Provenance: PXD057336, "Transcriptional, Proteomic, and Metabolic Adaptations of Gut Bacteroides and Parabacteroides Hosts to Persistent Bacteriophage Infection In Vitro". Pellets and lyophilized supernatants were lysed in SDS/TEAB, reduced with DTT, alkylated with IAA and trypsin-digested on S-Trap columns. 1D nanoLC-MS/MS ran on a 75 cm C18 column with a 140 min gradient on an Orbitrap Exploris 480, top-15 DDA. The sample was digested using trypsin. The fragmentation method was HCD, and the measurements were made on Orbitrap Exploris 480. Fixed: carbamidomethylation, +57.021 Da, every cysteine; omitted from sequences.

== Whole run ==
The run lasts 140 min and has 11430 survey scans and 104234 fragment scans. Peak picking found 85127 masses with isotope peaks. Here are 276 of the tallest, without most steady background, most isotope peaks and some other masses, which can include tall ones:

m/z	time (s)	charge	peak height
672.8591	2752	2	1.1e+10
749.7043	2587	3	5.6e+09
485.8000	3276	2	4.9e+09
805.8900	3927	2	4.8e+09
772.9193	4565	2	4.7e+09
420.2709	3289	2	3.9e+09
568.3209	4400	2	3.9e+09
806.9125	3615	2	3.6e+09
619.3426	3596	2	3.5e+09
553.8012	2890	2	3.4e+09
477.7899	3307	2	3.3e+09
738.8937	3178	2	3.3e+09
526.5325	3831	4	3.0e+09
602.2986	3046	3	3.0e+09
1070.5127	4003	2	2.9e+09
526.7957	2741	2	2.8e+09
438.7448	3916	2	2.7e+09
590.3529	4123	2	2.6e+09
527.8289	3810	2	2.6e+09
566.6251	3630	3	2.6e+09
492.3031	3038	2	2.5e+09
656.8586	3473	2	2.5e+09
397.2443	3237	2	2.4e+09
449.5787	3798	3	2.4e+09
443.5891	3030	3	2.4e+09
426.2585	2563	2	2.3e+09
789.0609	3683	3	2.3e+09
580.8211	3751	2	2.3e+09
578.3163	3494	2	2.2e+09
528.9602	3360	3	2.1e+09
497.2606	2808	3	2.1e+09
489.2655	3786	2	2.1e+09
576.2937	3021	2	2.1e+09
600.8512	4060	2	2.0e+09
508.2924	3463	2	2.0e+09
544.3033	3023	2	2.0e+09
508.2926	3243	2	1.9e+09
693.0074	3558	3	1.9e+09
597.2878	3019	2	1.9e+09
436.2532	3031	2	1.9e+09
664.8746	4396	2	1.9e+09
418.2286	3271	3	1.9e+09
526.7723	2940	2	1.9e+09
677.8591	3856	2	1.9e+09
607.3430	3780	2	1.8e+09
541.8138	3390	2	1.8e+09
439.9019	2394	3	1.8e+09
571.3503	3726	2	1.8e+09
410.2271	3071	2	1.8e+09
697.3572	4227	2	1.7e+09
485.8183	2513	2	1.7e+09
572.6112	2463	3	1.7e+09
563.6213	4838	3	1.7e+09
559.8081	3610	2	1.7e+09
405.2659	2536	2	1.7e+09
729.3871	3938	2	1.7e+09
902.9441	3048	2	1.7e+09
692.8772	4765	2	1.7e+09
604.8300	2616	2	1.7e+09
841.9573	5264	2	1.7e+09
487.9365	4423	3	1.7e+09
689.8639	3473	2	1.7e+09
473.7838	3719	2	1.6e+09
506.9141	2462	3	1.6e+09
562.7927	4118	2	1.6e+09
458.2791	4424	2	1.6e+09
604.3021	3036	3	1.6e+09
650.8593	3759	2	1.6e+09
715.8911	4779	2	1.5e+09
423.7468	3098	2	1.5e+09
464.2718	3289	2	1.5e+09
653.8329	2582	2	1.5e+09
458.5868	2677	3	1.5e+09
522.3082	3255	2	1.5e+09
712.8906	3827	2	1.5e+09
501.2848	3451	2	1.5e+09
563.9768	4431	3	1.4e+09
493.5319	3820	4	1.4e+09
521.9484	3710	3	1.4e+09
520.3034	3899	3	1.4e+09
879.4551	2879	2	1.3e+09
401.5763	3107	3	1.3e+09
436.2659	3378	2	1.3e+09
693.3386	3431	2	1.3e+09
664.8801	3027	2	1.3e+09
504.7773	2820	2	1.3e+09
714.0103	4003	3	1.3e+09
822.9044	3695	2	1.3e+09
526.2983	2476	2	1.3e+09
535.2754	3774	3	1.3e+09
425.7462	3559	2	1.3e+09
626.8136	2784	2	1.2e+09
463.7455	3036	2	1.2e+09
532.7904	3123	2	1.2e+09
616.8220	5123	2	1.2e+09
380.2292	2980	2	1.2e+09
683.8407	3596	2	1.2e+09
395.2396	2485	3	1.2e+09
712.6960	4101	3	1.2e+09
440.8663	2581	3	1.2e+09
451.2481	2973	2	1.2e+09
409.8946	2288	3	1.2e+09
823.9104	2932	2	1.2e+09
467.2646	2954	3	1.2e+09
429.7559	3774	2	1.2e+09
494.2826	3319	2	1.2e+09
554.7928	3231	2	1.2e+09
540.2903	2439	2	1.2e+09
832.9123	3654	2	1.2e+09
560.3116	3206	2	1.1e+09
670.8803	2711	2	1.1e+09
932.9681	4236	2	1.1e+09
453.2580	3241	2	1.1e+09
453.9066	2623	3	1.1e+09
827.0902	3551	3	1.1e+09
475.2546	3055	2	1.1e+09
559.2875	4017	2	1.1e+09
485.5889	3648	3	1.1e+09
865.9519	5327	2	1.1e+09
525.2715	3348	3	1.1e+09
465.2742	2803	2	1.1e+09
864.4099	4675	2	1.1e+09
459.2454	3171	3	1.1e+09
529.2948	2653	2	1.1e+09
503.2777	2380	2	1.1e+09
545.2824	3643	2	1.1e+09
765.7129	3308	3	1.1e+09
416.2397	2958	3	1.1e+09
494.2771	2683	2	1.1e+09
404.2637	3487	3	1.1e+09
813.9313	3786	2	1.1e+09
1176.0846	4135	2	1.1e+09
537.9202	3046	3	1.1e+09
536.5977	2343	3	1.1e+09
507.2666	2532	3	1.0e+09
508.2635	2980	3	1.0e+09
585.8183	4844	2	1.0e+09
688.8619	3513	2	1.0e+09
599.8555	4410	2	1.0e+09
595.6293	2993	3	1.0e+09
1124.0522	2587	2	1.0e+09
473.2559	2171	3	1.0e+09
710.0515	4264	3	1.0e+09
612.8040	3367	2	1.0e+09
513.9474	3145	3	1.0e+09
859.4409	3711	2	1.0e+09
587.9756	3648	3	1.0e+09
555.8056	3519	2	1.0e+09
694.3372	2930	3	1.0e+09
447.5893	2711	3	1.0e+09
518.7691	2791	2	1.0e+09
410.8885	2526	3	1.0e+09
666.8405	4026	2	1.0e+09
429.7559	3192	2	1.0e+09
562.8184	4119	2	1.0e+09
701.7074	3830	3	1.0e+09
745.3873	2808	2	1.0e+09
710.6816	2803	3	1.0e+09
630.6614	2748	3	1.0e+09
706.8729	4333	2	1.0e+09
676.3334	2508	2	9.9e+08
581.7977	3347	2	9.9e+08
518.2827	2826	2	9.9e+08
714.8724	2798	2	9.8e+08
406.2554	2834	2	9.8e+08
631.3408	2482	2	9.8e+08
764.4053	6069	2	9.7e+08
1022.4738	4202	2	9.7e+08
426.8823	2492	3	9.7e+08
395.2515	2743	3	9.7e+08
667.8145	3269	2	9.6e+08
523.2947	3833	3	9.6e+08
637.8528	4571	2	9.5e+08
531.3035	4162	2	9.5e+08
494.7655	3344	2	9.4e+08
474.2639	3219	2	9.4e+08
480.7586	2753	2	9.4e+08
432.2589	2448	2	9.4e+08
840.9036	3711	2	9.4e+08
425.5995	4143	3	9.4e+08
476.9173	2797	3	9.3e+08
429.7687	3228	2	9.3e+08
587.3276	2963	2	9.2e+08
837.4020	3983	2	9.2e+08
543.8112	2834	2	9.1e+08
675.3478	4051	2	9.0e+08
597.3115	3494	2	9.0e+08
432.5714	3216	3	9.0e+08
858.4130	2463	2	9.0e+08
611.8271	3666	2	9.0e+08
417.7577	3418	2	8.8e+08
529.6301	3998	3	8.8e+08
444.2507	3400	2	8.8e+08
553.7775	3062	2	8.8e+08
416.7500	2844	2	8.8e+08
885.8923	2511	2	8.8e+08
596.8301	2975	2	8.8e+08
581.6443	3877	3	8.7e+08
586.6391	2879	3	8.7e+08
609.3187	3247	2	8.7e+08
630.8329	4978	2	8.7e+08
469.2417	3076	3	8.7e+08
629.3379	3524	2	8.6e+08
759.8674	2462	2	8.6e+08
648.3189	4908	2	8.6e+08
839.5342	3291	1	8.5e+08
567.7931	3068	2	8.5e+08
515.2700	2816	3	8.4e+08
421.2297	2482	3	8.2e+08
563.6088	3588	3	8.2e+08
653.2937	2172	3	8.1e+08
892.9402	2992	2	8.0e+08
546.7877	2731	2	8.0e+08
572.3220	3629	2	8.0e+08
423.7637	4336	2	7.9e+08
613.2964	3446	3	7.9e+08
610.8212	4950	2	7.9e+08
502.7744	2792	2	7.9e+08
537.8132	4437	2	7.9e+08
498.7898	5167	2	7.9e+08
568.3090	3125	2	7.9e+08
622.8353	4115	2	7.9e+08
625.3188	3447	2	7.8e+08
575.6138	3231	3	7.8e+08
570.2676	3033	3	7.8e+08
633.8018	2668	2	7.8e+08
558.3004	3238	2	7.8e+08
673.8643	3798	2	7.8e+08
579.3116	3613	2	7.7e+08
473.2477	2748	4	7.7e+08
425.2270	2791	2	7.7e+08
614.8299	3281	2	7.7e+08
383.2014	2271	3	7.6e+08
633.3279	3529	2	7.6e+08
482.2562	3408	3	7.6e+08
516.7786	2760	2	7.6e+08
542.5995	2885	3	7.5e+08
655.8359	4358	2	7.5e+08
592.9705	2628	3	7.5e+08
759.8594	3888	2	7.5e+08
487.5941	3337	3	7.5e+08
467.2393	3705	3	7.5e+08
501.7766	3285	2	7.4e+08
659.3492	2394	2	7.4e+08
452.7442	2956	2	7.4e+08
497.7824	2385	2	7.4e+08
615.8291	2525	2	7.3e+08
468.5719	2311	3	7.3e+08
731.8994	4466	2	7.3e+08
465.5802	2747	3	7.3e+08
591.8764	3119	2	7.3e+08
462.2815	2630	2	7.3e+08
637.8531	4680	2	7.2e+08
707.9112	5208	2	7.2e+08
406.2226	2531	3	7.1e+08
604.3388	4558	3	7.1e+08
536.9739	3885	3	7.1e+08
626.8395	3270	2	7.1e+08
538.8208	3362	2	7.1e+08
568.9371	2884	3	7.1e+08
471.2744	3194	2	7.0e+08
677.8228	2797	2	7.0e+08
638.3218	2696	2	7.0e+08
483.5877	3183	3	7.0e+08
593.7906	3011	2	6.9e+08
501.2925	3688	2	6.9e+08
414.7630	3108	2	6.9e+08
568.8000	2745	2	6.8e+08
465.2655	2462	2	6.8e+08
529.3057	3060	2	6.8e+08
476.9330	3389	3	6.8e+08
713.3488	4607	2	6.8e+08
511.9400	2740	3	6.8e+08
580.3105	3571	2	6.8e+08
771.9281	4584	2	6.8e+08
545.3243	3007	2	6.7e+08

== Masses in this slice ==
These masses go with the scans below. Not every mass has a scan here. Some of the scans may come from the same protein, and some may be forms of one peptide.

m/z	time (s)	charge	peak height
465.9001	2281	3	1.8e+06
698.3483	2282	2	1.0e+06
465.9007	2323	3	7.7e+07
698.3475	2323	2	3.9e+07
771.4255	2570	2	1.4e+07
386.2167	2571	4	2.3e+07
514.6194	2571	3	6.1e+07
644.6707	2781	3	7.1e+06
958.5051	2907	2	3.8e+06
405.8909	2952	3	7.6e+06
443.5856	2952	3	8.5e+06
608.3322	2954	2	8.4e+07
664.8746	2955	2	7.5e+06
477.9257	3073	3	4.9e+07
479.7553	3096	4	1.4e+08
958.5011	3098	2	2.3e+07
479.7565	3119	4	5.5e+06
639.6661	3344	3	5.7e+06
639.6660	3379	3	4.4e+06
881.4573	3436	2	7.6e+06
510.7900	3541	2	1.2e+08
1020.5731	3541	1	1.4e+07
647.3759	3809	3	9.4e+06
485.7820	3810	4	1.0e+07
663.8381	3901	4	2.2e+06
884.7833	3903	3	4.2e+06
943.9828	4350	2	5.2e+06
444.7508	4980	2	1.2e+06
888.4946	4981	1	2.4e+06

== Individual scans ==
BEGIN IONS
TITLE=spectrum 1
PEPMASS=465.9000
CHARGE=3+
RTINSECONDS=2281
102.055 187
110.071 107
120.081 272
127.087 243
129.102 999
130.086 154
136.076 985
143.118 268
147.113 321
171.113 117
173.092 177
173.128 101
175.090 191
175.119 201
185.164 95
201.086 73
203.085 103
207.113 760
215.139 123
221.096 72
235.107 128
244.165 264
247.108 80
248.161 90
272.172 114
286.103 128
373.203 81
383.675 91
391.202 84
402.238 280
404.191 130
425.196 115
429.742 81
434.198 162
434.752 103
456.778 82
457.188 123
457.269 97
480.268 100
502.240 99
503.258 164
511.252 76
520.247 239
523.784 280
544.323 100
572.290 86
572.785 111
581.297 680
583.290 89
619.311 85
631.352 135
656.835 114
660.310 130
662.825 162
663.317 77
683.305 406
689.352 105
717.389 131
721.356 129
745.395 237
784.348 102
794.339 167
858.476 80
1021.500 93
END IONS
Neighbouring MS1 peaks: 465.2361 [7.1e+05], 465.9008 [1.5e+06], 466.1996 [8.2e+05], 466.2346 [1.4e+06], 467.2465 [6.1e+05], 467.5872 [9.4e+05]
Best match: AYDSTLNKVNDR - 0.99
Protein: Small ribosomal subunit protein bS1 (DW712_15635, A0A414L768, Bacteroides intestinalis)
Fragment annotation: 136.076 imm(Y) | 175.119 y1 | 207.113 a2 | 235.107 b2 | 373.203 y6++ | 404.191 y3 | 429.742 y7++ | 480.268 y8++ | 503.258 y4 | 523.784 y9++ | 572.290 y10-H2O++ | 572.785 y10-NH3++ | 581.297 y10++ | 631.352 y5 | 662.825 y11++ | 745.395 y6 | 858.476 y7

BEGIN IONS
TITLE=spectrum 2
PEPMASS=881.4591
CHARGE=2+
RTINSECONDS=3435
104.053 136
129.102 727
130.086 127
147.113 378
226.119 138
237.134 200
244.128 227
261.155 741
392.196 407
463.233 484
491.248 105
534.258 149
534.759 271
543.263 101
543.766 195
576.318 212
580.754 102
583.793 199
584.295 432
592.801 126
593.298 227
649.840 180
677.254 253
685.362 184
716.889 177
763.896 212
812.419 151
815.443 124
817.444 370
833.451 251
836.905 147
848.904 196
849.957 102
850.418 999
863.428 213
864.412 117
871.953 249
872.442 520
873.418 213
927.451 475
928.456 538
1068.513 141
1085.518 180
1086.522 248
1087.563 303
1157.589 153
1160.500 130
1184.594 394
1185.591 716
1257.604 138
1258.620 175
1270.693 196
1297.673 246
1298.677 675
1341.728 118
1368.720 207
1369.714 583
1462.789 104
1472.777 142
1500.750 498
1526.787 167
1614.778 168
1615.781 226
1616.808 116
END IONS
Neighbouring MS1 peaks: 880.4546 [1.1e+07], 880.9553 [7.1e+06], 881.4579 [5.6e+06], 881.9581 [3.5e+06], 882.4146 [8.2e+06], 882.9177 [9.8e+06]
Best match: VNDREVVDGTVIAMNK with an M+2 precursor - 0.99
Protein: Small ribosomal subunit protein bS1 (DW712_15635, A0A414L768, Bacteroides intestinalis)
Fragment annotation: 104.053 imm(M) | 129.102 y1-H2O | 130.086 y1-NH3 | 147.113 y1 | 244.128 y2-NH3 | 261.155 y2 | 392.196 y3 | 463.233 y4 | 534.258 b10-H2O++ | 534.759 b10-H2O++ isotope | 543.263 b10++ | 543.766 b10++ isotope | 576.318 y5 | 583.793 b11-H2O++ | 584.295 b11-H2O++ isotope | 592.801 b11++ | 593.298 b11++ isotope | 812.419 b7 | 815.443 y8-H2O | 833.451 y8 | 927.451 b8 | 928.456 b8 isotope | 1085.518 b10 | 1086.522 b10 isotope | 1184.594 b11 | 1185.591 b11 isotope | 1258.620 y12-NH3 | 1297.673 b12 | 1298.677 b12 isotope | 1368.720 b13 | 1369.714 b13 isotope

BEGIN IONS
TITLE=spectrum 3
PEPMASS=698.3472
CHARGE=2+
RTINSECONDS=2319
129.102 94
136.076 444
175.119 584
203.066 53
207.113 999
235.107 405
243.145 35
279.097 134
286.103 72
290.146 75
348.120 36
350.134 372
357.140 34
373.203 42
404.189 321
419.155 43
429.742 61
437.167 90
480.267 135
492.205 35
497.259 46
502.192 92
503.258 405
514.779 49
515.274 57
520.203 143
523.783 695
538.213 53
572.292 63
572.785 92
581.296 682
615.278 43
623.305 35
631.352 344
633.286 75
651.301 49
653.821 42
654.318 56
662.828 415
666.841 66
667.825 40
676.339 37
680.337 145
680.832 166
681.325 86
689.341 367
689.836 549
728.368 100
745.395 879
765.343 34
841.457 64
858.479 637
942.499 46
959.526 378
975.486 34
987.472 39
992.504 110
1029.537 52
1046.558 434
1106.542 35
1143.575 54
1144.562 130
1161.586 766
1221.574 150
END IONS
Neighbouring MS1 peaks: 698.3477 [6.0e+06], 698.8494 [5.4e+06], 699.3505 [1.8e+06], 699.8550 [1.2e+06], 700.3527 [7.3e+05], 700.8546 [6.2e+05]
The same neutral mass as scan 1, at another charge. Shared peaks include scan 1's y6, y6++, y7, y7++, y8++, y9++, y10++ and y11++.
Best match: AYDSTLNKVNDR - 0.99
Protein: Small ribosomal subunit protein bS1 (DW712_15635, A0A414L768, Bacteroides intestinalis)
Fragment annotation: 136.076 imm(Y) | 175.119 y1 | 203.066 internal DS | 207.113 a2 | 235.107 b2 | 243.145 internal NK | 279.097 internal YD | 290.146 y2 | 350.134 b3 | 373.203 y6++ | 404.189 y3 | 419.155 b4-H2O | 429.742 y7++ | 437.167 b4 | 480.267 y8++ | 503.258 y4 | 514.779 y9-H2O++ | 515.274 y9-NH3++ | 520.203 b5-H2O | 523.783 y9++ | 538.213 b5 | 572.292 y10-H2O++ | 572.785 y10-NH3++ | 581.296 y10++ | 623.305 a6 | 631.352 y5 | 633.286 b6-H2O | 651.301 b6 | 653.821 y11-H2O++ | 654.318 y11-NH3++ | 662.828 y11++ | 689.341 precursor-H2O++ | 689.836 precursor-NH3++ | 728.368 y6-NH3 | 745.395 y6 | 765.343 b7 | 841.457 y7-NH3 | 858.479 y7 | 942.499 y8-NH3 | 959.526 y8 | 975.486 b9-NH3 | 992.504 b9 | 1029.537 y9-NH3 | 1046.558 y9 | 1106.542 b10 | 1143.575 y10-H2O | 1144.562 y10-NH3 | 1161.586 y10 | 1221.574 b11

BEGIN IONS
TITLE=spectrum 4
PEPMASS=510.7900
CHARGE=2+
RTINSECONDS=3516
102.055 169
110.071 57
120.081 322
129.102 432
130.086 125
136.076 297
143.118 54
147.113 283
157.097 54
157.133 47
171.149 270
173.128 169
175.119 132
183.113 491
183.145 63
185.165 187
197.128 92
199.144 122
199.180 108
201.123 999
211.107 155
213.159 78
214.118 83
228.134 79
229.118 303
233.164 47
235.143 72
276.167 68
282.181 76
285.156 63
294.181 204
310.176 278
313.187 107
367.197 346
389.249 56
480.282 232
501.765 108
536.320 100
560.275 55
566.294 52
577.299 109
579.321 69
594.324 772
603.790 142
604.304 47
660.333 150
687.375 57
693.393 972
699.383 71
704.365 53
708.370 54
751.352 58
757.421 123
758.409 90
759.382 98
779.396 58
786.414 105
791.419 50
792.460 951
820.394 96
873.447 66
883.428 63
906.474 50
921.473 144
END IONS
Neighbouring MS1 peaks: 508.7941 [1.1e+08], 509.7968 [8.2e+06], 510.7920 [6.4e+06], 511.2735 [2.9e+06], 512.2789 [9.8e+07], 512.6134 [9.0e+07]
Best match: EVVVNIGYK - 0.99
Protein: Small ribosomal subunit protein bS1 (DW712_15635, A0A414L768, Bacteroides intestinalis)
Fragment annotation: 102.055 a1 | 129.102 y1-H2O | 130.086 y1-NH3 | 136.076 imm(Y) | 147.113 y1 | 171.149 internal VV-CO | 199.144 internal VV | 201.123 a2 | 211.107 b2-H2O | 214.118 internal VN | 228.134 internal NI | 229.118 b2 | 285.156 internal NIG | 310.176 y2 | 313.187 internal VVN | 367.197 y3 | 480.282 y4 | 577.299 y5-NH3 | 594.324 y5 | 693.393 y6 | 792.460 y7

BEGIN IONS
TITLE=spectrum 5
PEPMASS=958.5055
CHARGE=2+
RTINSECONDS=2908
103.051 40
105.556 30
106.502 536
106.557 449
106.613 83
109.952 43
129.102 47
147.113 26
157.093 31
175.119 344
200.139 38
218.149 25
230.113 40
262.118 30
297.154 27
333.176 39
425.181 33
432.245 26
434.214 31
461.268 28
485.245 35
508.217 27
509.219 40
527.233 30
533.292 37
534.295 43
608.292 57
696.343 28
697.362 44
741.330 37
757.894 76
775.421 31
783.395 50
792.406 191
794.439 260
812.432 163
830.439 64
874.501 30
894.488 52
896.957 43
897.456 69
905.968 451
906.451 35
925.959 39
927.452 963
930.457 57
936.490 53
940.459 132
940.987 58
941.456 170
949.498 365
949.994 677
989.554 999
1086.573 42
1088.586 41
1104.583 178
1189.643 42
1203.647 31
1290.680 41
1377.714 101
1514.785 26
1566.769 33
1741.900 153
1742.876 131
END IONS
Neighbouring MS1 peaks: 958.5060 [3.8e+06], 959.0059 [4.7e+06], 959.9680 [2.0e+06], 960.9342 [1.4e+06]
Best match: VNDREVVDGTVIAMNKR - 0.90
Protein: Small ribosomal subunit protein bS1 (DW712_15635, A0A414L768, Bacteroides intestinalis)
Fragment annotation: 175.119 y1 | 485.245 b4 | 794.439 y14++ | 812.432 b7 | 927.452 b8 | 949.498 precursor-H2O++ | 949.994 precursor-NH3++ | 989.554 y9 | 1086.573 y10-H2O | 1104.583 y10 | 1203.647 y11 | 1741.900 b16

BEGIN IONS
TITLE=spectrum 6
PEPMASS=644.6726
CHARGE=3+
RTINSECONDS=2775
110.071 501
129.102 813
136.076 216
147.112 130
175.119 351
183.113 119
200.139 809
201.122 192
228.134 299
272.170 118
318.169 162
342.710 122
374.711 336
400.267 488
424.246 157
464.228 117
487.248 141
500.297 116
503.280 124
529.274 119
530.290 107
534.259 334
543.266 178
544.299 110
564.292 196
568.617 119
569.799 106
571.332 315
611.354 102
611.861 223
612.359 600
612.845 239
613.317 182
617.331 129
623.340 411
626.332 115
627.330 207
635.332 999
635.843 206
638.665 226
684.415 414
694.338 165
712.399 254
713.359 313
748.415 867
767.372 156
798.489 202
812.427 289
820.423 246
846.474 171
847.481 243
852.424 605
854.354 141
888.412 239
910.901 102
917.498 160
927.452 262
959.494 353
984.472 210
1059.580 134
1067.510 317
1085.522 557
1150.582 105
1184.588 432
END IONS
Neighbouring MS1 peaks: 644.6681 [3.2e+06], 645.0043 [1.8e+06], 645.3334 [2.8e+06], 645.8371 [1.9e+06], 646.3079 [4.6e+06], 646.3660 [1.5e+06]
Relative to scan 5, this peptide measures about 16.00 Da heavier. The peaks in common include that scan's b7, b8 and y1.
Best match: VNDREVVDGTVIAM(+15.99)NKR - 0.99
Protein: Small ribosomal subunit protein bS1 (DW712_15635, A0A414L768, Bacteroides intestinalis)
Fragment annotation: 175.119 y1 | 318.169 y5++ | 342.710 y6-CH4SO++ | 374.711 y6++ | 424.246 y7++ | 464.228 b8++ | 500.297 y4-CH4SO | 503.280 y9++ | 534.259 b10-H2O++ | 543.266 b10++ | 564.292 y4 | 571.332 y5-CH4SO | 623.340 precursor-CH4SO+++ | 635.332 y5 | 638.665 precursor-H2O+++ | 684.415 y6-CH4SO | 713.359 b6 | 748.415 y6 | 812.427 b7 | 847.481 y7 | 927.452 b8 | 984.472 b9 | 1067.510 b10-H2O | 1085.522 b10 | 1184.588 b11

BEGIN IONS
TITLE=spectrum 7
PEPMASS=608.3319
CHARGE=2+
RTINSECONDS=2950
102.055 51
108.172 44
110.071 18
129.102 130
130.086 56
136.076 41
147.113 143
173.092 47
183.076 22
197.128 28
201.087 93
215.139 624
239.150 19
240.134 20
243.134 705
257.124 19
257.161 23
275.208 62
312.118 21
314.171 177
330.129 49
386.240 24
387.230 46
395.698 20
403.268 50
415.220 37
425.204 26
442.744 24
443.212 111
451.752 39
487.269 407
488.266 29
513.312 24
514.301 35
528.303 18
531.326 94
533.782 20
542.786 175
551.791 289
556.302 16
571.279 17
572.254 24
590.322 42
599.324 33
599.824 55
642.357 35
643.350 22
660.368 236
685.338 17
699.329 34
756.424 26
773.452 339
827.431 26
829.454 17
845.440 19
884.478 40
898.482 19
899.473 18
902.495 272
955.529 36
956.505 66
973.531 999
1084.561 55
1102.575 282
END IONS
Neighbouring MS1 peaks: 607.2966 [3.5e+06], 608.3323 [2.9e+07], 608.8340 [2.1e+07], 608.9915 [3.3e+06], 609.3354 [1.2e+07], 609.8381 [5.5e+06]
Best match: IEAELEQQKK - 0.99
Protein: Small ribosomal subunit protein bS1 (DW712_15635, A0A414L768, Bacteroides intestinalis)
Fragment annotation: 102.055 imm(E) | 129.102 y1-H2O | 130.086 y1-NH3 | 147.113 y1 | 173.092 internal EA-CO | 183.076 internal EA-H2O | 201.087 internal EA | 215.139 a2 | 243.134 b2 | 257.124 internal QQ | 257.161 internal QK | 275.208 y2 | 312.118 internal EAE-H2O | 314.171 b3 | 330.129 internal EAE | 386.240 y3-NH3 | 387.230 y6++ | 403.268 y3 | 415.220 a4 | 425.204 b4-H2O | 442.744 y7-H2O++ | 443.212 b4 | 451.752 y7++ | 487.269 y8++ | 513.312 y4-H2O | 514.301 y4-NH3 | 528.303 a5 | 531.326 y4 | 542.786 y9-H2O++ | 551.791 y9++ | 556.302 b5 | 599.324 precursor-H2O++ | 599.824 precursor-NH3++ | 642.357 y5-H2O | 660.368 y5 | 685.338 b6 | 756.424 y6-NH3 | 773.452 y6 | 884.478 y7-H2O | 902.495 y7 | 955.529 y8-H2O | 956.505 y8-NH3 | 973.531 y8 | 1084.561 y9-H2O | 1102.575 y9

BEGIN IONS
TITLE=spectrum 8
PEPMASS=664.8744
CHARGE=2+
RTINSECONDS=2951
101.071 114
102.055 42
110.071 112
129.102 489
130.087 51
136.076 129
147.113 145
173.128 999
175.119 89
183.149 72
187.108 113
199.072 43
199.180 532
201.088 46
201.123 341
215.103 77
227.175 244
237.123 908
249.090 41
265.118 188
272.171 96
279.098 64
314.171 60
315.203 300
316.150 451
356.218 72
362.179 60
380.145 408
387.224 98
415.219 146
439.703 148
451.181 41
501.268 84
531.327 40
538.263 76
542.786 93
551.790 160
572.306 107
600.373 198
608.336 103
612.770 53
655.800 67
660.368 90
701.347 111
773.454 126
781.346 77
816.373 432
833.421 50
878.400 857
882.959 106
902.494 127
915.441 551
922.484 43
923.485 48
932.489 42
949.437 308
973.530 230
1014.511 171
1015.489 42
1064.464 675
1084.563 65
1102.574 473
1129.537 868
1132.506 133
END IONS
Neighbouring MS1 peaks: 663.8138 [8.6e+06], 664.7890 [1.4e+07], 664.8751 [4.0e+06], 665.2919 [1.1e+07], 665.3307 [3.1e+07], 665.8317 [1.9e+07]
Relative to scan 7, the neutral mass is about 113.09 Da heavier. The two peak together, so the shorter may have broken off the longer in the ion source. Recurring here: that scan's y1, y4, y5, y6, y7, y8, y9 and y9++. Moved by the same mass: scan 7's b2 to 356.218 (b3 here).
Best match: LIEAELEQQKK - 0.99
Protein: Small ribosomal subunit protein bS1 (DW712_15635, A0A414L768, Bacteroides intestinalis)
Fragment annotation: 101.071 imm(Q) | 102.055 imm(E) | 129.102 y1-H2O | 130.087 y1-NH3 | 147.113 y1 | 199.180 a2 | 227.175 b2 | 356.218 b3 | 531.327 y4 | 542.786 y9-H2O++ | 551.790 y9++ | 608.336 y10++ | 660.368 y5 | 773.454 y6 | 902.494 y7 | 973.530 y8 | 1084.563 y9-H2O | 1102.574 y9

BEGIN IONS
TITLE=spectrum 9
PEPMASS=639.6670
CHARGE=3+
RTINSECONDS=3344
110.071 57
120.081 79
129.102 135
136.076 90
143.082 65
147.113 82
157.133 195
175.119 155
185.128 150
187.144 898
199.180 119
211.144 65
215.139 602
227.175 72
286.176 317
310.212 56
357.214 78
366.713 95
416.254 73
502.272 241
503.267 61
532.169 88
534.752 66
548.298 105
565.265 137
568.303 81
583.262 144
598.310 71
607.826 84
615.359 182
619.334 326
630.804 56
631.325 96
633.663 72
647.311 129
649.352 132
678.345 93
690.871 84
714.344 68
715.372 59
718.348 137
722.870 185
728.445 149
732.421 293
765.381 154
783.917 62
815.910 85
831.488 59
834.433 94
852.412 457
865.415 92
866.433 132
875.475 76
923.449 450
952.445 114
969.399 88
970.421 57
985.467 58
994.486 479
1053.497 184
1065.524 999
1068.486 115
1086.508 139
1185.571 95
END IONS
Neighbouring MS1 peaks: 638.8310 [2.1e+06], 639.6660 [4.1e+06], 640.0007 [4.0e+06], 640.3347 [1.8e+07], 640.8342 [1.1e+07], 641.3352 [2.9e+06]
Best match: VN(+0.98)DREVVDGTVIAMNKR - 0.75; something else - 0.25
Protein: Small ribosomal subunit protein bS1 (DW712_15635, A0A414L768, Bacteroides intestinalis), if the peptide is right
Fragment annotation: 175.119 y1 | 366.713 y6++ | 534.752 b10-H2O++ | 548.298 y4 | 568.303 y15+++ | 619.334 y5 | 633.663 precursor-H2O+++ | 714.344 b6 | 732.421 y6 | 831.488 y7 | 985.467 b9 | 1086.508 b10 | 1185.571 b11

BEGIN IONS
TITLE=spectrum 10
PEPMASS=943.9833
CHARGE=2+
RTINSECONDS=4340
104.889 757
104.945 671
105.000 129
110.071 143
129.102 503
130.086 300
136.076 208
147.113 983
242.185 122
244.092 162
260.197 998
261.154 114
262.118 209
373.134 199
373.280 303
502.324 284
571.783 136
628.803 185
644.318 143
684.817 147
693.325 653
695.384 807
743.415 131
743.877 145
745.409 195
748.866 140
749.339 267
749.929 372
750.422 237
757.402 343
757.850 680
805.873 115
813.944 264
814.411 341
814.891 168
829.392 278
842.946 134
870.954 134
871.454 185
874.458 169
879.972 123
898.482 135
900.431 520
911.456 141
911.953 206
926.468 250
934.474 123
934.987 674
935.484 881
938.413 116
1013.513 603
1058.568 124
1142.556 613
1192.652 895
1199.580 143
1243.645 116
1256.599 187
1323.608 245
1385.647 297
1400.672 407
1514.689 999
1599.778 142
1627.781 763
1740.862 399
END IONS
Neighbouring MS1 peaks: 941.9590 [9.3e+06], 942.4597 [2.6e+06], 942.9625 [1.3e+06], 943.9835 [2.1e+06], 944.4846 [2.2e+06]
Best match: SWDRVNAALENEEIIK - 0.99
Protein: Small ribosomal subunit protein bS1 (DW712_15635, A0A414L768, Bacteroides intestinalis)
Fragment annotation: 129.102 y1-H2O | 130.086 y1-NH3 | 147.113 y1 | 242.185 y2-H2O | 244.092 internal EN | 260.197 y2 | 373.134 internal ENE | 373.280 y3 | 502.324 y4 | 571.783 b10++ | 628.803 b11++ | 644.318 b5 | 684.817 b12-NH3++ | 693.325 b12++ | 745.409 y6 | 749.339 b13-NH3++ | 757.850 b13++ | 805.873 b14-NH3++ | 829.392 b7 | 874.458 y7 | 900.431 b8 | 934.987 precursor-H2O++ | 935.484 precursor-H2O++ isotope | 1013.513 b9 | 1058.568 y9 | 1142.556 b10 | 1243.645 y11 | 1256.599 b11 | 1385.647 b12 | 1514.689 b13 | 1599.778 a14 | 1627.781 b14 | 1740.862 b15

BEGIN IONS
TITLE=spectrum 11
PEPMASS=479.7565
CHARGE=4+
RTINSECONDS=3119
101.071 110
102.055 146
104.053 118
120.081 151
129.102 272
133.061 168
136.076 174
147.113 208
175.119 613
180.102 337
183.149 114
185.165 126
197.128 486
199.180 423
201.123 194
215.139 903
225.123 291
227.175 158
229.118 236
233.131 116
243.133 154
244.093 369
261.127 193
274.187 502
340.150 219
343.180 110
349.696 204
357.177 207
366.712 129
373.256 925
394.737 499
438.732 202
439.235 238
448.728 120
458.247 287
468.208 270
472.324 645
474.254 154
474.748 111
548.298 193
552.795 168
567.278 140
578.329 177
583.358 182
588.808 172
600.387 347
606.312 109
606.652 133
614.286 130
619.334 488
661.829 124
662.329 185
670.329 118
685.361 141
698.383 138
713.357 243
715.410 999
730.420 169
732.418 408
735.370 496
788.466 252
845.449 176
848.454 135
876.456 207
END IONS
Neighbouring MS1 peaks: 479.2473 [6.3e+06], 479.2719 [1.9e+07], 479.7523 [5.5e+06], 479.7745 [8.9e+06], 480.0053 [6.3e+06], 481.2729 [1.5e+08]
Compared with scan 6, the neutral mass is about 16.00 Da lighter. The peaks in common include scan 6's b6 and y1. Moved by the same mass, divided by the ion's charge: scan 6's y4 to 548.298, y5 to 619.334, y6 to 732.418, y6++ to 366.712.
Best match: VNDREVVDGTVIAMNKR - 0.99
Protein: Small ribosomal subunit protein bS1 (DW712_15635, A0A414L768, Bacteroides intestinalis)
Fragment annotation: 102.055 imm(E) | 104.053 imm(M) | 175.119 y1 | 366.712 y6++ | 548.298 y4 | 552.795 y10++ | 606.312 y16+++ | 606.652 y16+++ isotope | 614.286 b5 | 619.334 y5 | 685.361 a6 | 713.357 b6 | 732.418 y6

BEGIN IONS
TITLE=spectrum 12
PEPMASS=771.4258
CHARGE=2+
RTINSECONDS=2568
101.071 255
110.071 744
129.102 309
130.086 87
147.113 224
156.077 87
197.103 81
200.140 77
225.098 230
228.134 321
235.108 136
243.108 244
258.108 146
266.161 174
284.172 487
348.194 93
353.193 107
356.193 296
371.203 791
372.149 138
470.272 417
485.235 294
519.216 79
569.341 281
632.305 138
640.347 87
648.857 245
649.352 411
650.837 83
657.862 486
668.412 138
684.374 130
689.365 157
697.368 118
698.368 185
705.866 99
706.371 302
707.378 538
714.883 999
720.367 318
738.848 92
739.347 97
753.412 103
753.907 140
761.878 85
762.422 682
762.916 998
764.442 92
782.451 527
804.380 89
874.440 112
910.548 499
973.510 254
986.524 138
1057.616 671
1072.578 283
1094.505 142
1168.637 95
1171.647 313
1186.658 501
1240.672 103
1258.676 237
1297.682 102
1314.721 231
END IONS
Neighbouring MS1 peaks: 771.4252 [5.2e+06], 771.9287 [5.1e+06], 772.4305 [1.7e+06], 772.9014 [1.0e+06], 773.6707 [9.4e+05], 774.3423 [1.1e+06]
Best match: INQEFKNVVVSHK - 0.99
Protein: Small ribosomal subunit protein bS1 (DW712_15635, A0A414L768, Bacteroides intestinalis)
Fragment annotation: 101.071 imm(Q) | 110.071 imm(H) | 129.102 y1-H2O | 130.086 y1-NH3 | 147.113 y1 | 197.103 internal SH-CO | 200.140 a2 | 225.098 internal SH | 228.134 b2 | 243.108 internal NQ | 258.108 internal QE | 266.161 y2-H2O | 284.172 y2 | 353.193 y3-H2O | 356.193 b3 | 371.203 y3 | 372.149 internal NQE | 470.272 y4 | 485.235 b4 | 519.216 internal NQEF | 569.341 y5 | 632.305 b5 | 648.857 y11-H2O++ | 649.352 y11-NH3++ | 657.862 y11++ | 668.412 y6 | 689.365 b12-H2O++ | 698.368 b12++ | 706.371 y12-NH3++ | 714.883 y12++ | 762.422 precursor-H2O++ | 762.916 precursor-NH3++ | 764.442 y7-H2O | 782.451 y7 | 874.440 b7 | 910.548 y8 | 973.510 b8 | 1057.616 y9 | 1072.578 b9 | 1168.637 y10-H2O | 1171.647 b10 | 1186.658 y10 | 1240.672 b11-H2O | 1258.676 b11 | 1297.682 y11-NH3 | 1314.721 y11

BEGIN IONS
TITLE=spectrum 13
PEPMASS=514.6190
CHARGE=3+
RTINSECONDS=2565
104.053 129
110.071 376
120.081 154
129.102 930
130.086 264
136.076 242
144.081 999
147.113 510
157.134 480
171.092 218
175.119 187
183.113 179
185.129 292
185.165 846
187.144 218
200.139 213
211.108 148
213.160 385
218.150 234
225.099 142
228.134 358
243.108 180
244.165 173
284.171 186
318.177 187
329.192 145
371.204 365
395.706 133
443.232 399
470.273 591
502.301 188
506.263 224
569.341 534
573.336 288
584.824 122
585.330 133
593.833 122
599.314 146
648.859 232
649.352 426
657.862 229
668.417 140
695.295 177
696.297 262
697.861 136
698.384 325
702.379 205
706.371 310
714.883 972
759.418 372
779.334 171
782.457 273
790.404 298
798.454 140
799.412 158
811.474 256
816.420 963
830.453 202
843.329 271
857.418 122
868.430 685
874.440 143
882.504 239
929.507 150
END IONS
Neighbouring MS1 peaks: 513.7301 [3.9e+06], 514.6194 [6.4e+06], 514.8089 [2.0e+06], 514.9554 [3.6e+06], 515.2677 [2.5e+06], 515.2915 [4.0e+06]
The same neutral mass as scan 12, at another charge and at about the same time. Recurring here: scan 12's y1, y2, y3, y4, y5, y7, y11++ and y12++.
Best match: INQEFKNVVVSHK - 0.99
Protein: Small ribosomal subunit protein bS1 (DW712_15635, A0A414L768, Bacteroides intestinalis)
Fragment annotation: 110.071 imm(H) | 120.081 imm(F) | 129.102 y1-H2O | 130.086 y1-NH3 | 147.113 y1 | 200.139 a2 | 211.108 b2-NH3 | 228.134 b2 | 284.171 y2 | 371.204 y3 | 470.273 y4 | 569.341 y5 | 584.824 y10-H2O++ | 585.330 y10-H2O++ isotope | 593.833 y10++ | 648.859 y11-H2O++ | 649.352 y11-NH3++ | 657.862 y11++ | 706.371 y12-NH3++ | 714.883 y12++ | 782.457 y7 | 857.418 b7-NH3 | 874.440 b7
Likely co-fragmented peptide: VLNEAAINGK (2+), giving 213.160 b2 | 318.177 y3 | 502.301 y5 | 573.336 y6 | 702.379 y7 | 816.420 y8 | 929.507 y9

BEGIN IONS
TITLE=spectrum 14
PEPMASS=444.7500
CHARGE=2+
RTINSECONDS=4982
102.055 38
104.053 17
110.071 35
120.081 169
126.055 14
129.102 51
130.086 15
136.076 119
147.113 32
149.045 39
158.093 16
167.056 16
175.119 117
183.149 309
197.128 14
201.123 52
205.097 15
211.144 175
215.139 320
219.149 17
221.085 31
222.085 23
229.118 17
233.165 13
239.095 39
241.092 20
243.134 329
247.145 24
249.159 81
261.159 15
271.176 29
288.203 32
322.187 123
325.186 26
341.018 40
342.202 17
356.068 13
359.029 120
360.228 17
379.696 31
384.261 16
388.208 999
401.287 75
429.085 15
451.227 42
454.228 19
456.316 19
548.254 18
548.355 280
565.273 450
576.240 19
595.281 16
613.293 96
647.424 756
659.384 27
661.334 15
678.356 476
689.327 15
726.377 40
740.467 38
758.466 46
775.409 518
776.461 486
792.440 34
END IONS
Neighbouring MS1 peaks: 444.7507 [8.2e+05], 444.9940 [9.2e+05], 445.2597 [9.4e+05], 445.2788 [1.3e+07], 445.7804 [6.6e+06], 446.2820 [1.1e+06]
Best match: IPLNEFR - 0.99
Protein: Small ribosomal subunit protein bS1 (DW712_15635, A0A414L768, Bacteroides intestinalis)
Fragment annotation: 102.055 imm(E) | 120.081 imm(F) | 158.093 y1-NH3 | 175.119 y1 | 183.149 a2 | 211.144 b2 | 322.187 y2 | 325.186 internal PLN | 379.696 y6-NH3++ | 388.208 y6++ | 451.227 y3 | 454.228 internal PLNE | 565.273 y4 | 661.334 y5-NH3 | 678.356 y5 | 775.409 y6

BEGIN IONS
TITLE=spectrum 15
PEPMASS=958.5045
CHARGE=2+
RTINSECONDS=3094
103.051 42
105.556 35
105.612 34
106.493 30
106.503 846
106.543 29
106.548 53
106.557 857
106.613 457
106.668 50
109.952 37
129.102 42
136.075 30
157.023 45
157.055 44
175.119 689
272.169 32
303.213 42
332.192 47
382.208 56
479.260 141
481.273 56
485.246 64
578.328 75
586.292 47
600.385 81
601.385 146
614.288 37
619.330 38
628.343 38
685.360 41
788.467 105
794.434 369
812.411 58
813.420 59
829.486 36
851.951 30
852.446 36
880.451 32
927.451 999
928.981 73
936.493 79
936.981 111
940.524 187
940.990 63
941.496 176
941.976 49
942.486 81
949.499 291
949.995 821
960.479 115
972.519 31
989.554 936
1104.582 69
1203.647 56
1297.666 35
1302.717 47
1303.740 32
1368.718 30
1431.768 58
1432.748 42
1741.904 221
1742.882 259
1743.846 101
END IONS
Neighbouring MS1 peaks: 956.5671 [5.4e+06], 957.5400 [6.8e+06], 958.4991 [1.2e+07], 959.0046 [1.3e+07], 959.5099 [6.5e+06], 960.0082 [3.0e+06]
Same precursor as scan 5, but 3 min later. Shared peaks include scan 5's b4, b8, y1, y9, y10, y11 and y14++.
Best match: VNDREVVDGTVIAMNKR - 0.99
Protein: Small ribosomal subunit protein bS1 (DW712_15635, A0A414L768, Bacteroides intestinalis)
Fragment annotation: 175.119 y1 | 303.213 y2 | 485.246 b4 | 586.292 a5 | 614.288 b5 | 619.330 y5 | 794.434 y14++ | 851.951 y15++ | 852.446 y15++ isotope | 927.451 b8 | 949.499 precursor-H2O++ | 949.995 precursor-NH3++ | 972.519 y9-NH3 | 989.554 y9 | 1104.582 y10 | 1203.647 y11 | 1297.666 b12 | 1302.717 y12 | 1368.718 b13 | 1431.768 y13

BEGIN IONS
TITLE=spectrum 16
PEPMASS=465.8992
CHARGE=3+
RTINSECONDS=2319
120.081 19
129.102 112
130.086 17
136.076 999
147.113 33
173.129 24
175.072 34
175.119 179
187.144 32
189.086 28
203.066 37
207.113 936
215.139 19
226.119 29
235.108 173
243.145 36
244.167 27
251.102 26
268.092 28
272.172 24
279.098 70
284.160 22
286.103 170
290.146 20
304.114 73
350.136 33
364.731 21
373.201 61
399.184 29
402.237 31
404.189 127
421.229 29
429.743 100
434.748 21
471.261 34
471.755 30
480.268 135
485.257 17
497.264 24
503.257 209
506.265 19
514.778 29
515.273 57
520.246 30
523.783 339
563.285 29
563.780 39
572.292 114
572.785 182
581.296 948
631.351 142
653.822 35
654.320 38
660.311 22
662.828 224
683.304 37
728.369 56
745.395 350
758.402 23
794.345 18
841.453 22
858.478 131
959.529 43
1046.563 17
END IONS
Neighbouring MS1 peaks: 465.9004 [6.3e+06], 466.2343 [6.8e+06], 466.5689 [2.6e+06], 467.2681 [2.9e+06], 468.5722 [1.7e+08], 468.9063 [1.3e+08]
The same precursor as scan 1. Recurring here: scan 1's y6, y6++, y7, y7++, y8++, y9++, y10++ and y11++.
Best match: AYDSTLNKVNDR - 0.99
Protein: Small ribosomal subunit protein bS1 (DW712_15635, A0A414L768, Bacteroides intestinalis)
Fragment annotation: 136.076 imm(Y) | 175.072 internal DS-CO | 175.119 y1 | 187.144 internal TL-CO | 189.086 internal ST | 203.066 internal DS | 207.113 a2 | 215.139 internal TL | 235.108 b2 | 243.145 internal NK | 251.102 internal YD-CO | 279.098 internal YD | 286.103 internal DST-H2O | 290.146 y2 | 304.114 internal DST | 350.136 b3 | 373.201 y6++ | 404.189 y3 | 421.229 y7-NH3++ | 429.743 y7++ | 471.261 y8-H2O++ | 471.755 y8-NH3++ | 480.268 y8++ | 503.257 y4 | 514.778 y9-H2O++ | 515.273 y9-NH3++ | 523.783 y9++ | 572.292 y10-H2O++ | 572.785 y10-NH3++ | 581.296 y10++ | 631.351 y5 | 653.822 y11-H2O++ | 654.320 y11-NH3++ | 662.828 y11++ | 728.369 y6-NH3 | 745.395 y6 | 841.453 y7-NH3 | 858.478 y7 | 959.529 y8 | 1046.563 y9

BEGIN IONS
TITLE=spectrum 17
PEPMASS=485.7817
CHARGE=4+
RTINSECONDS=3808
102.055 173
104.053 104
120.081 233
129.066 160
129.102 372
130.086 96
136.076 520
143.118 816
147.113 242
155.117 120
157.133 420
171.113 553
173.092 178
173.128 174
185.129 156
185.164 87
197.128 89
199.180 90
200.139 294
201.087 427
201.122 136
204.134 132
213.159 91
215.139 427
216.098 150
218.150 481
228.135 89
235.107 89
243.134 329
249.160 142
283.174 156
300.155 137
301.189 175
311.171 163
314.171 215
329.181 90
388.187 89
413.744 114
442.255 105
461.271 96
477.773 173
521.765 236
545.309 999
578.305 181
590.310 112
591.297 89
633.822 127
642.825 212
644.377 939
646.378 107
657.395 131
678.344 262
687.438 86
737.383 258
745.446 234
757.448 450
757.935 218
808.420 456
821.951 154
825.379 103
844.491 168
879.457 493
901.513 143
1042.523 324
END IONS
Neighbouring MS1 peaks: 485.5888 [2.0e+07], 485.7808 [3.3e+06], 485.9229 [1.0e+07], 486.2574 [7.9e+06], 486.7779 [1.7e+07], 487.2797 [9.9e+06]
Best match: ALIEAELEQQKKEIIGK - 0.90
Protein: Small ribosomal subunit protein bS1 (DW712_15635, A0A414L768, Bacteroides intestinalis)
Fragment annotation: 102.055 imm(E) | 129.102 y1-H2O | 130.086 y1-NH3 | 147.113 y1 | 157.133 a2 | 185.129 b2 | 204.134 y2 | 657.395 y11++ | 687.438 y6 | 821.951 y14++
Likely co-fragmented peptide: VAELYAAFEKDAK (3+), giving 171.113 b2 | 218.150 y2 | 300.155 b3 | 461.271 y4 | 737.383 y6 | 808.420 y7 | 879.457 y8 | 1042.523 y9

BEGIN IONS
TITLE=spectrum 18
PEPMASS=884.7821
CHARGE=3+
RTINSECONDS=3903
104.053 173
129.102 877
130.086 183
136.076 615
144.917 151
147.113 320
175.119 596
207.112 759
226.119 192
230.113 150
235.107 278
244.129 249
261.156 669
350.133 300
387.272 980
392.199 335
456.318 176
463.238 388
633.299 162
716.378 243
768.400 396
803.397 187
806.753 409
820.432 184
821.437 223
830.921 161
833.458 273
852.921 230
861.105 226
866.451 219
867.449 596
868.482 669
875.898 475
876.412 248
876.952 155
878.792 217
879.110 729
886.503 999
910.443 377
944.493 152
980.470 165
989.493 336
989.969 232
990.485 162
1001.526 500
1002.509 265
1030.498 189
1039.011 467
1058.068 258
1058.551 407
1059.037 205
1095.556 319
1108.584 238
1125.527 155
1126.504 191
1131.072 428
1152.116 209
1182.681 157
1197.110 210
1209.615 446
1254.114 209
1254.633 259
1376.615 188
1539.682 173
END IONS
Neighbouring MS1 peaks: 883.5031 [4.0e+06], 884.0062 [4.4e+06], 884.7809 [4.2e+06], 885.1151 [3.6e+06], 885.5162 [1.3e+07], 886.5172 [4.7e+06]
Relative to scan 3, this peptide measures about 1256.64 Da heavier. Shared peaks include that scan's b2 and b3. Shifted by that mass, divided by the ion's charge: that scan's y6++ to 1001.526 (y18++ here), y7++ to 1058.068 (y19++ here), y8++ to 1108.584 (y20++ here), y9++ to 1152.116 (y21++ here), y10++ to 1209.615 (y22++ here).
Best match: AYDSTLNKVNDREVVDGTVIAMNK - 0.99
Protein: Small ribosomal subunit protein bS1 (DW712_15635, A0A414L768, Bacteroides intestinalis)
Fragment annotation: 104.053 imm(M) | 129.102 y1-H2O | 130.086 y1-NH3 | 136.076 imm(Y) | 147.113 y1 | 207.112 a2 | 235.107 b2 | 244.129 y2-NH3 | 261.156 y2 | 350.133 b3 | 392.199 y3 | 463.238 y4 | 633.299 b6-H2O | 716.378 y13++ | 768.400 y21+++ | 803.397 b14++ | 806.753 y22+++ | 830.921 y15++ | 833.458 y8 | 852.921 b15++ | 861.105 y23+++ | 876.412 b8-NH3 | 878.792 precursor-H2O+++ | 879.110 precursor-NH3+++ | 910.443 b16++ | 944.493 y17++ | 980.470 b18-H2O++ | 989.493 b18++ | 1001.526 y18++ | 1030.498 b19-NH3++ | 1039.011 b19++ | 1058.068 y19++ | 1095.556 b20++ | 1108.584 y20++ | 1131.072 b21++ | 1152.116 y21++ | 1209.615 y22++

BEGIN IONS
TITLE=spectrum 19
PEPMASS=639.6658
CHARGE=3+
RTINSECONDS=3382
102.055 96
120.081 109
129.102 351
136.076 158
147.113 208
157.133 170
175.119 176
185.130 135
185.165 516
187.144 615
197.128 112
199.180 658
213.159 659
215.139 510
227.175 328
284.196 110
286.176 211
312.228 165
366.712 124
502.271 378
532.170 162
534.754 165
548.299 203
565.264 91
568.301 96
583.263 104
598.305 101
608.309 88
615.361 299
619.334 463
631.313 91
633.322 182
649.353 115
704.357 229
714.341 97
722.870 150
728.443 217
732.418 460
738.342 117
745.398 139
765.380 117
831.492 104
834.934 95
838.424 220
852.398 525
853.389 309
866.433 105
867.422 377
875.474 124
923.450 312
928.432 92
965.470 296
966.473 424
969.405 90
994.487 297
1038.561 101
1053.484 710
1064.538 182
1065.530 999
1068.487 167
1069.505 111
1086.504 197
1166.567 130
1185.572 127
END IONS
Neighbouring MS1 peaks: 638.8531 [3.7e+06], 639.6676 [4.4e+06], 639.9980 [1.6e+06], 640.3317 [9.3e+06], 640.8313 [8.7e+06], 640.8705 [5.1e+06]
Compared with scan 11, this peptide measures about 0.98 Da heavier. Recurring here: scan 11's y1, y4, y5, y6 and y6++. Moved by the same mass: scan 11's b6 to 714.341.
Best match: VN(+0.98)DREVVDGTVIAMNKR - 0.80; something else - 0.20
Protein: Small ribosomal subunit protein bS1 (DW712_15635, A0A414L768, Bacteroides intestinalis), if the peptide is right
Fragment annotation: 102.055 imm(E) | 175.119 y1 | 366.712 y6++ | 534.754 b10-H2O++ | 548.299 y4 | 568.301 y15+++ | 619.334 y5 | 714.341 b6 | 732.418 y6 | 831.492 y7 | 928.432 b8 | 1068.487 b10-H2O | 1086.504 b10 | 1185.572 b11

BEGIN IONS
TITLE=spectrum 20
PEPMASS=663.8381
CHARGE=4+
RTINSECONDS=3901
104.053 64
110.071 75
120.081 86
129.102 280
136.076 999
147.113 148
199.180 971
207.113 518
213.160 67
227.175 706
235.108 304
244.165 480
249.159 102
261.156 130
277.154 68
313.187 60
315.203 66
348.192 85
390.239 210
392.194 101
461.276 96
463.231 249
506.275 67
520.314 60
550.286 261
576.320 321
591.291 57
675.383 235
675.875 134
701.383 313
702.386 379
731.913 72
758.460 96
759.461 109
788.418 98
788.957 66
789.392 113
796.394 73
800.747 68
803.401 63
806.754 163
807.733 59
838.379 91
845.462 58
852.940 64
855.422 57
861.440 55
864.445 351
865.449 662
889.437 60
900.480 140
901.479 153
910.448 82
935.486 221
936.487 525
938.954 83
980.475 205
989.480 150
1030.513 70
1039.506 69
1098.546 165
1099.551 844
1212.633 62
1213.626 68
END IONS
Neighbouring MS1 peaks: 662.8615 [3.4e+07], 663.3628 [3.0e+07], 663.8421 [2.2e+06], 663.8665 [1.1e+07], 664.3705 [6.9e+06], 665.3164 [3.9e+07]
Same neutral mass as scan 18, in a different charge state and at about the same time. Recurring here: that scan's b15++, b16++, b18++, y1, y2, y3, y4 and y22+++.
Best match: AYDSTLNKVNDREVVDGTVIAMNK - 0.90
Protein: Small ribosomal subunit protein bS1 (DW712_15635, A0A414L768, Bacteroides intestinalis)
Fragment annotation: 104.053 imm(M) | 129.102 y1-H2O | 136.076 imm(Y) | 147.113 y1 | 207.113 a2 | 235.108 b2 | 261.156 y2 | 392.194 y3 | 463.231 y4 | 576.320 y5 | 675.383 y6 | 803.401 b14++ | 806.754 y22+++ | 852.940 b15++ | 910.448 b16++ | 935.486 y17-H2O++ | 938.954 b17++ | 980.475 b18-H2O++ | 989.480 b18++ | 1030.513 y10-NH3
Likely co-fragmented peptide: LLYAYGEATVPK (2+), giving 227.175 b2 | 244.165 y2 | 390.239 b3 | 461.276 b4 | 701.383 y7 | 864.445 y8 | 1098.546 y10

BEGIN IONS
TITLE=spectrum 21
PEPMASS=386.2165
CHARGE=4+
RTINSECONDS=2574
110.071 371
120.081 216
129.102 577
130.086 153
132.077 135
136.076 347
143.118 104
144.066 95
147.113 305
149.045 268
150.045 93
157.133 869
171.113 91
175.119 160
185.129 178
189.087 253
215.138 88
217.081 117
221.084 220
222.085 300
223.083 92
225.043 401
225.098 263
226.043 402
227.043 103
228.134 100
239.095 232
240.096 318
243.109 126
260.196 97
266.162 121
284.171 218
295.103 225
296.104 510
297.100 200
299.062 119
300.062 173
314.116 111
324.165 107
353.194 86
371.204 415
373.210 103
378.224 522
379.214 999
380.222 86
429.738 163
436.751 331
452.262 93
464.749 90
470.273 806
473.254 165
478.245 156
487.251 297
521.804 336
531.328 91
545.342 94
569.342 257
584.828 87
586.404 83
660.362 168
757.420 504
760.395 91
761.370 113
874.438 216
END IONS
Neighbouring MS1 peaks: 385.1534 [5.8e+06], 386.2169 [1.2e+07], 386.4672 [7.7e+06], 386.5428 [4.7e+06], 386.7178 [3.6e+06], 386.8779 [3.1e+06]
Same neutral mass as scan 12, in a different charge state and at about the same time. The peaks in common include scan 12's b2, b7, y1, y2, y3, y4 and y5.
Best match: INQEFKNVVVSHK - 0.99
Protein: Small ribosomal subunit protein bS1 (DW712_15635, A0A414L768, Bacteroides intestinalis)
Fragment annotation: 110.071 imm(H) | 120.081 imm(F) | 129.102 y1-H2O | 130.086 y1-NH3 | 147.113 y1 | 228.134 b2 | 266.162 y2-H2O | 284.171 y2 | 324.165 internal VSH | 353.194 y3-H2O | 371.204 y3 | 452.262 y4-H2O | 470.273 y4 | 478.245 b8-H2O++ | 487.251 b8++ | 569.342 y5 | 584.828 y10-H2O++ | 760.395 b6 | 874.438 b7

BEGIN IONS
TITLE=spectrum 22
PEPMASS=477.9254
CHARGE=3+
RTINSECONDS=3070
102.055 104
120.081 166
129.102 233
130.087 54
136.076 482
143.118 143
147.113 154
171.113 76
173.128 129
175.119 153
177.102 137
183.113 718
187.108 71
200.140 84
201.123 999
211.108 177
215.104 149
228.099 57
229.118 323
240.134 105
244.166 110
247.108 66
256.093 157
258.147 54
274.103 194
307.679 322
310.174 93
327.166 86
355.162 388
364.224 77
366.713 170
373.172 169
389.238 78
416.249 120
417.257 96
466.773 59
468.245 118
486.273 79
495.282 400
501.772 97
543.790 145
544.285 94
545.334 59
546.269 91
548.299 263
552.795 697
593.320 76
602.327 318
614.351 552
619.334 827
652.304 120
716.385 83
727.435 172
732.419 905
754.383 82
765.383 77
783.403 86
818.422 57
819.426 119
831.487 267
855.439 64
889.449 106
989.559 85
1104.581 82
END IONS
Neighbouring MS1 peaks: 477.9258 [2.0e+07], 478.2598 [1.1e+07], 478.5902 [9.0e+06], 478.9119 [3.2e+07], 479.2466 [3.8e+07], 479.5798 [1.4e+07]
Compared with scan 15, this peptide measures about 484.24 Da lighter. Shared peaks include that scan's y1, y5, y9 and y10.
Best match: EVVDGTVIAMNKR - 0.99
Protein: Small ribosomal subunit protein bS1 (DW712_15635, A0A414L768, Bacteroides intestinalis)
Fragment annotation: 102.055 a1 | 175.119 y1 | 187.108 internal VD-CO | 201.123 a2 | 211.108 b2-H2O | 215.104 internal VD | 229.118 b2 | 240.134 internal GTV-H2O | 256.093 internal DGT-H2O | 258.147 internal GTV | 274.103 internal DGT | 310.174 y5++ | 366.713 y6++ | 373.172 internal VDGT | 416.249 y7++ | 417.257 y3 | 466.773 y8++ | 486.273 y9-H2O++ | 495.282 y9++ | 543.790 y10-H2O++ | 544.285 y10-NH3++ | 548.299 y4 | 552.795 y10++ | 593.320 y11-H2O++ | 602.327 y11++ | 619.334 y5 | 716.385 precursor++ | 732.419 y6 | 831.487 y7 | 989.559 y9 | 1104.581 y10

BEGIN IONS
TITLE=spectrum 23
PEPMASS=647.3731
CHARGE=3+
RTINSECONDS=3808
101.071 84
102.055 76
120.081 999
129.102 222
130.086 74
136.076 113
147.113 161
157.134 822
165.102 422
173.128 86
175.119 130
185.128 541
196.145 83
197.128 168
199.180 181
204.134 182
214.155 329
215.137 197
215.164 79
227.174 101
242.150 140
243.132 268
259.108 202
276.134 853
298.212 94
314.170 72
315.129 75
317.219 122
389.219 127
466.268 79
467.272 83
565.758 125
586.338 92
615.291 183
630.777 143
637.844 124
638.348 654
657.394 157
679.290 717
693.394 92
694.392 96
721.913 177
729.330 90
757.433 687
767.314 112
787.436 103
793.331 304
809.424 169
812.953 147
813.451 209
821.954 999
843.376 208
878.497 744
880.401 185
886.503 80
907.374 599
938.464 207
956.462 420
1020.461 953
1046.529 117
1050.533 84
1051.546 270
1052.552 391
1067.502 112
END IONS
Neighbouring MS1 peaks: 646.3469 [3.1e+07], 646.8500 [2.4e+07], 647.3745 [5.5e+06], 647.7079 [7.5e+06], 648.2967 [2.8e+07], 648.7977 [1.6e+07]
Same neutral mass as scan 17, in a different charge state and at about the same time. Recurring here: scan 17's b2, y1, y2, y11++ and y14++.
Best match: ALIEAELEQQKKEIIGK - 0.99
Protein: Small ribosomal subunit protein bS1 (DW712_15635, A0A414L768, Bacteroides intestinalis)
Fragment annotation: 101.071 imm(Q) | 102.055 imm(E) | 129.102 y1-H2O | 130.086 y1-NH3 | 147.113 y1 | 157.134 a2 | 185.128 b2 | 204.134 y2 | 298.212 b3 | 314.170 internal IEA | 317.219 y3 | 657.394 y11++ | 721.913 y12++ | 757.433 y13++ | 812.953 y14-H2O++ | 813.451 y14-H2O++ isotope | 821.954 y14++ | 878.497 y15++
Likely co-fragmented peptide: FQLNNPMM(+15.99)ER (2+), giving 175.119 y1 | 276.134 b2 | 389.219 b3 | 679.290 y5 | 793.331 y6 | 907.374 y7 | 1020.461 y8

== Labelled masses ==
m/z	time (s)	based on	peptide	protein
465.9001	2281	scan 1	AYDSTLNKVNDR	Small ribosomal subunit protein bS1 (A0A414L768)
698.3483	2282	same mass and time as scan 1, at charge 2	AYDSTLNKVNDR	Small ribosomal subunit protein bS1 (A0A414L768)
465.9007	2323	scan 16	AYDSTLNKVNDR	Small ribosomal subunit protein bS1 (A0A414L768)
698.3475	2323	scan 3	AYDSTLNKVNDR	Small ribosomal subunit protein bS1 (A0A414L768)
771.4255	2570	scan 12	INQEFKNVVVSHK	Small ribosomal subunit protein bS1 (A0A414L768)
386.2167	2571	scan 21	INQEFKNVVVSHK	Small ribosomal subunit protein bS1 (A0A414L768)
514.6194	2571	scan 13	INQEFKNVVVSHK	Small ribosomal subunit protein bS1 (A0A414L768)
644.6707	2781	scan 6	VNDREVVDGTVIAM(+15.99)NKR	Small ribosomal subunit protein bS1 (A0A414L768)
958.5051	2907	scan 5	VNDREVVDGTVIAMNKR	Small ribosomal subunit protein bS1 (A0A414L768)
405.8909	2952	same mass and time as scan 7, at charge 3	IEAELEQQKK	Small ribosomal subunit protein bS1 (A0A414L768)
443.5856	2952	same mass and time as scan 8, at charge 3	LIEAELEQQKK	Small ribosomal subunit protein bS1 (A0A414L768)
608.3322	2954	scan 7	IEAELEQQKK	Small ribosomal subunit protein bS1 (A0A414L768)
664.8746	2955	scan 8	LIEAELEQQKK	Small ribosomal subunit protein bS1 (A0A414L768)
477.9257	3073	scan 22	EVVDGTVIAMNKR	Small ribosomal subunit protein bS1 (A0A414L768)
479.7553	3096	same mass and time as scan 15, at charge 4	VNDREVVDGTVIAMNKR	Small ribosomal subunit protein bS1 (A0A414L768)
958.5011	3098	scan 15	VNDREVVDGTVIAMNKR	Small ribosomal subunit protein bS1 (A0A414L768)
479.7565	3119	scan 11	VNDREVVDGTVIAMNKR	Small ribosomal subunit protein bS1 (A0A414L768)
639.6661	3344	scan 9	VN(+0.98)DREVVDGTVIAMNKR (uncertain)	Small ribosomal subunit protein bS1 (A0A414L768), if the peptide is right
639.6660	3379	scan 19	VN(+0.98)DREVVDGTVIAMNKR (uncertain)	Small ribosomal subunit protein bS1 (A0A414L768), if the peptide is right
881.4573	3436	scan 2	VNDREVVDGTVIAMNK with an M+2 precursor	Small ribosomal subunit protein bS1 (A0A414L768)
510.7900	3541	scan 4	EVVVNIGYK	Small ribosomal subunit protein bS1 (A0A414L768)
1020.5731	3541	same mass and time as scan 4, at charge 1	EVVVNIGYK	Small ribosomal subunit protein bS1 (A0A414L768)
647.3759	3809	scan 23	ALIEAELEQQKKEIIGK	Small ribosomal subunit protein bS1 (A0A414L768)
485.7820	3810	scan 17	ALIEAELEQQKKEIIGK	Small ribosomal subunit protein bS1 (A0A414L768)
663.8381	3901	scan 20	AYDSTLNKVNDREVVDGTVIAMNK	Small ribosomal subunit protein bS1 (A0A414L768)
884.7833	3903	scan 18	AYDSTLNKVNDREVVDGTVIAMNK	Small ribosomal subunit protein bS1 (A0A414L768)
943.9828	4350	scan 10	SWDRVNAALENEEIIK	Small ribosomal subunit protein bS1 (A0A414L768)
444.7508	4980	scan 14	IPLNEFR	Small ribosomal subunit protein bS1 (A0A414L768)
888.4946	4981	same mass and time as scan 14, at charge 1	IPLNEFR	Small ribosomal subunit protein bS1 (A0A414L768)

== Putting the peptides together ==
- Scans 1, 2, 3, 4, 5, 6, 7, 8, 10, 11, 12, 13, 14, 15, 16, 17, 18, 20, 21, 22 and 23: 12 peptides of Small ribosomal subunit protein bS1 (DW712_15635, A0A414L768, Bacteroides intestinalis). These scans cover residues 35-68, 73-79, 116-131 and 181-210 of its 598 residues. Scans 9 and 19 may belong here too.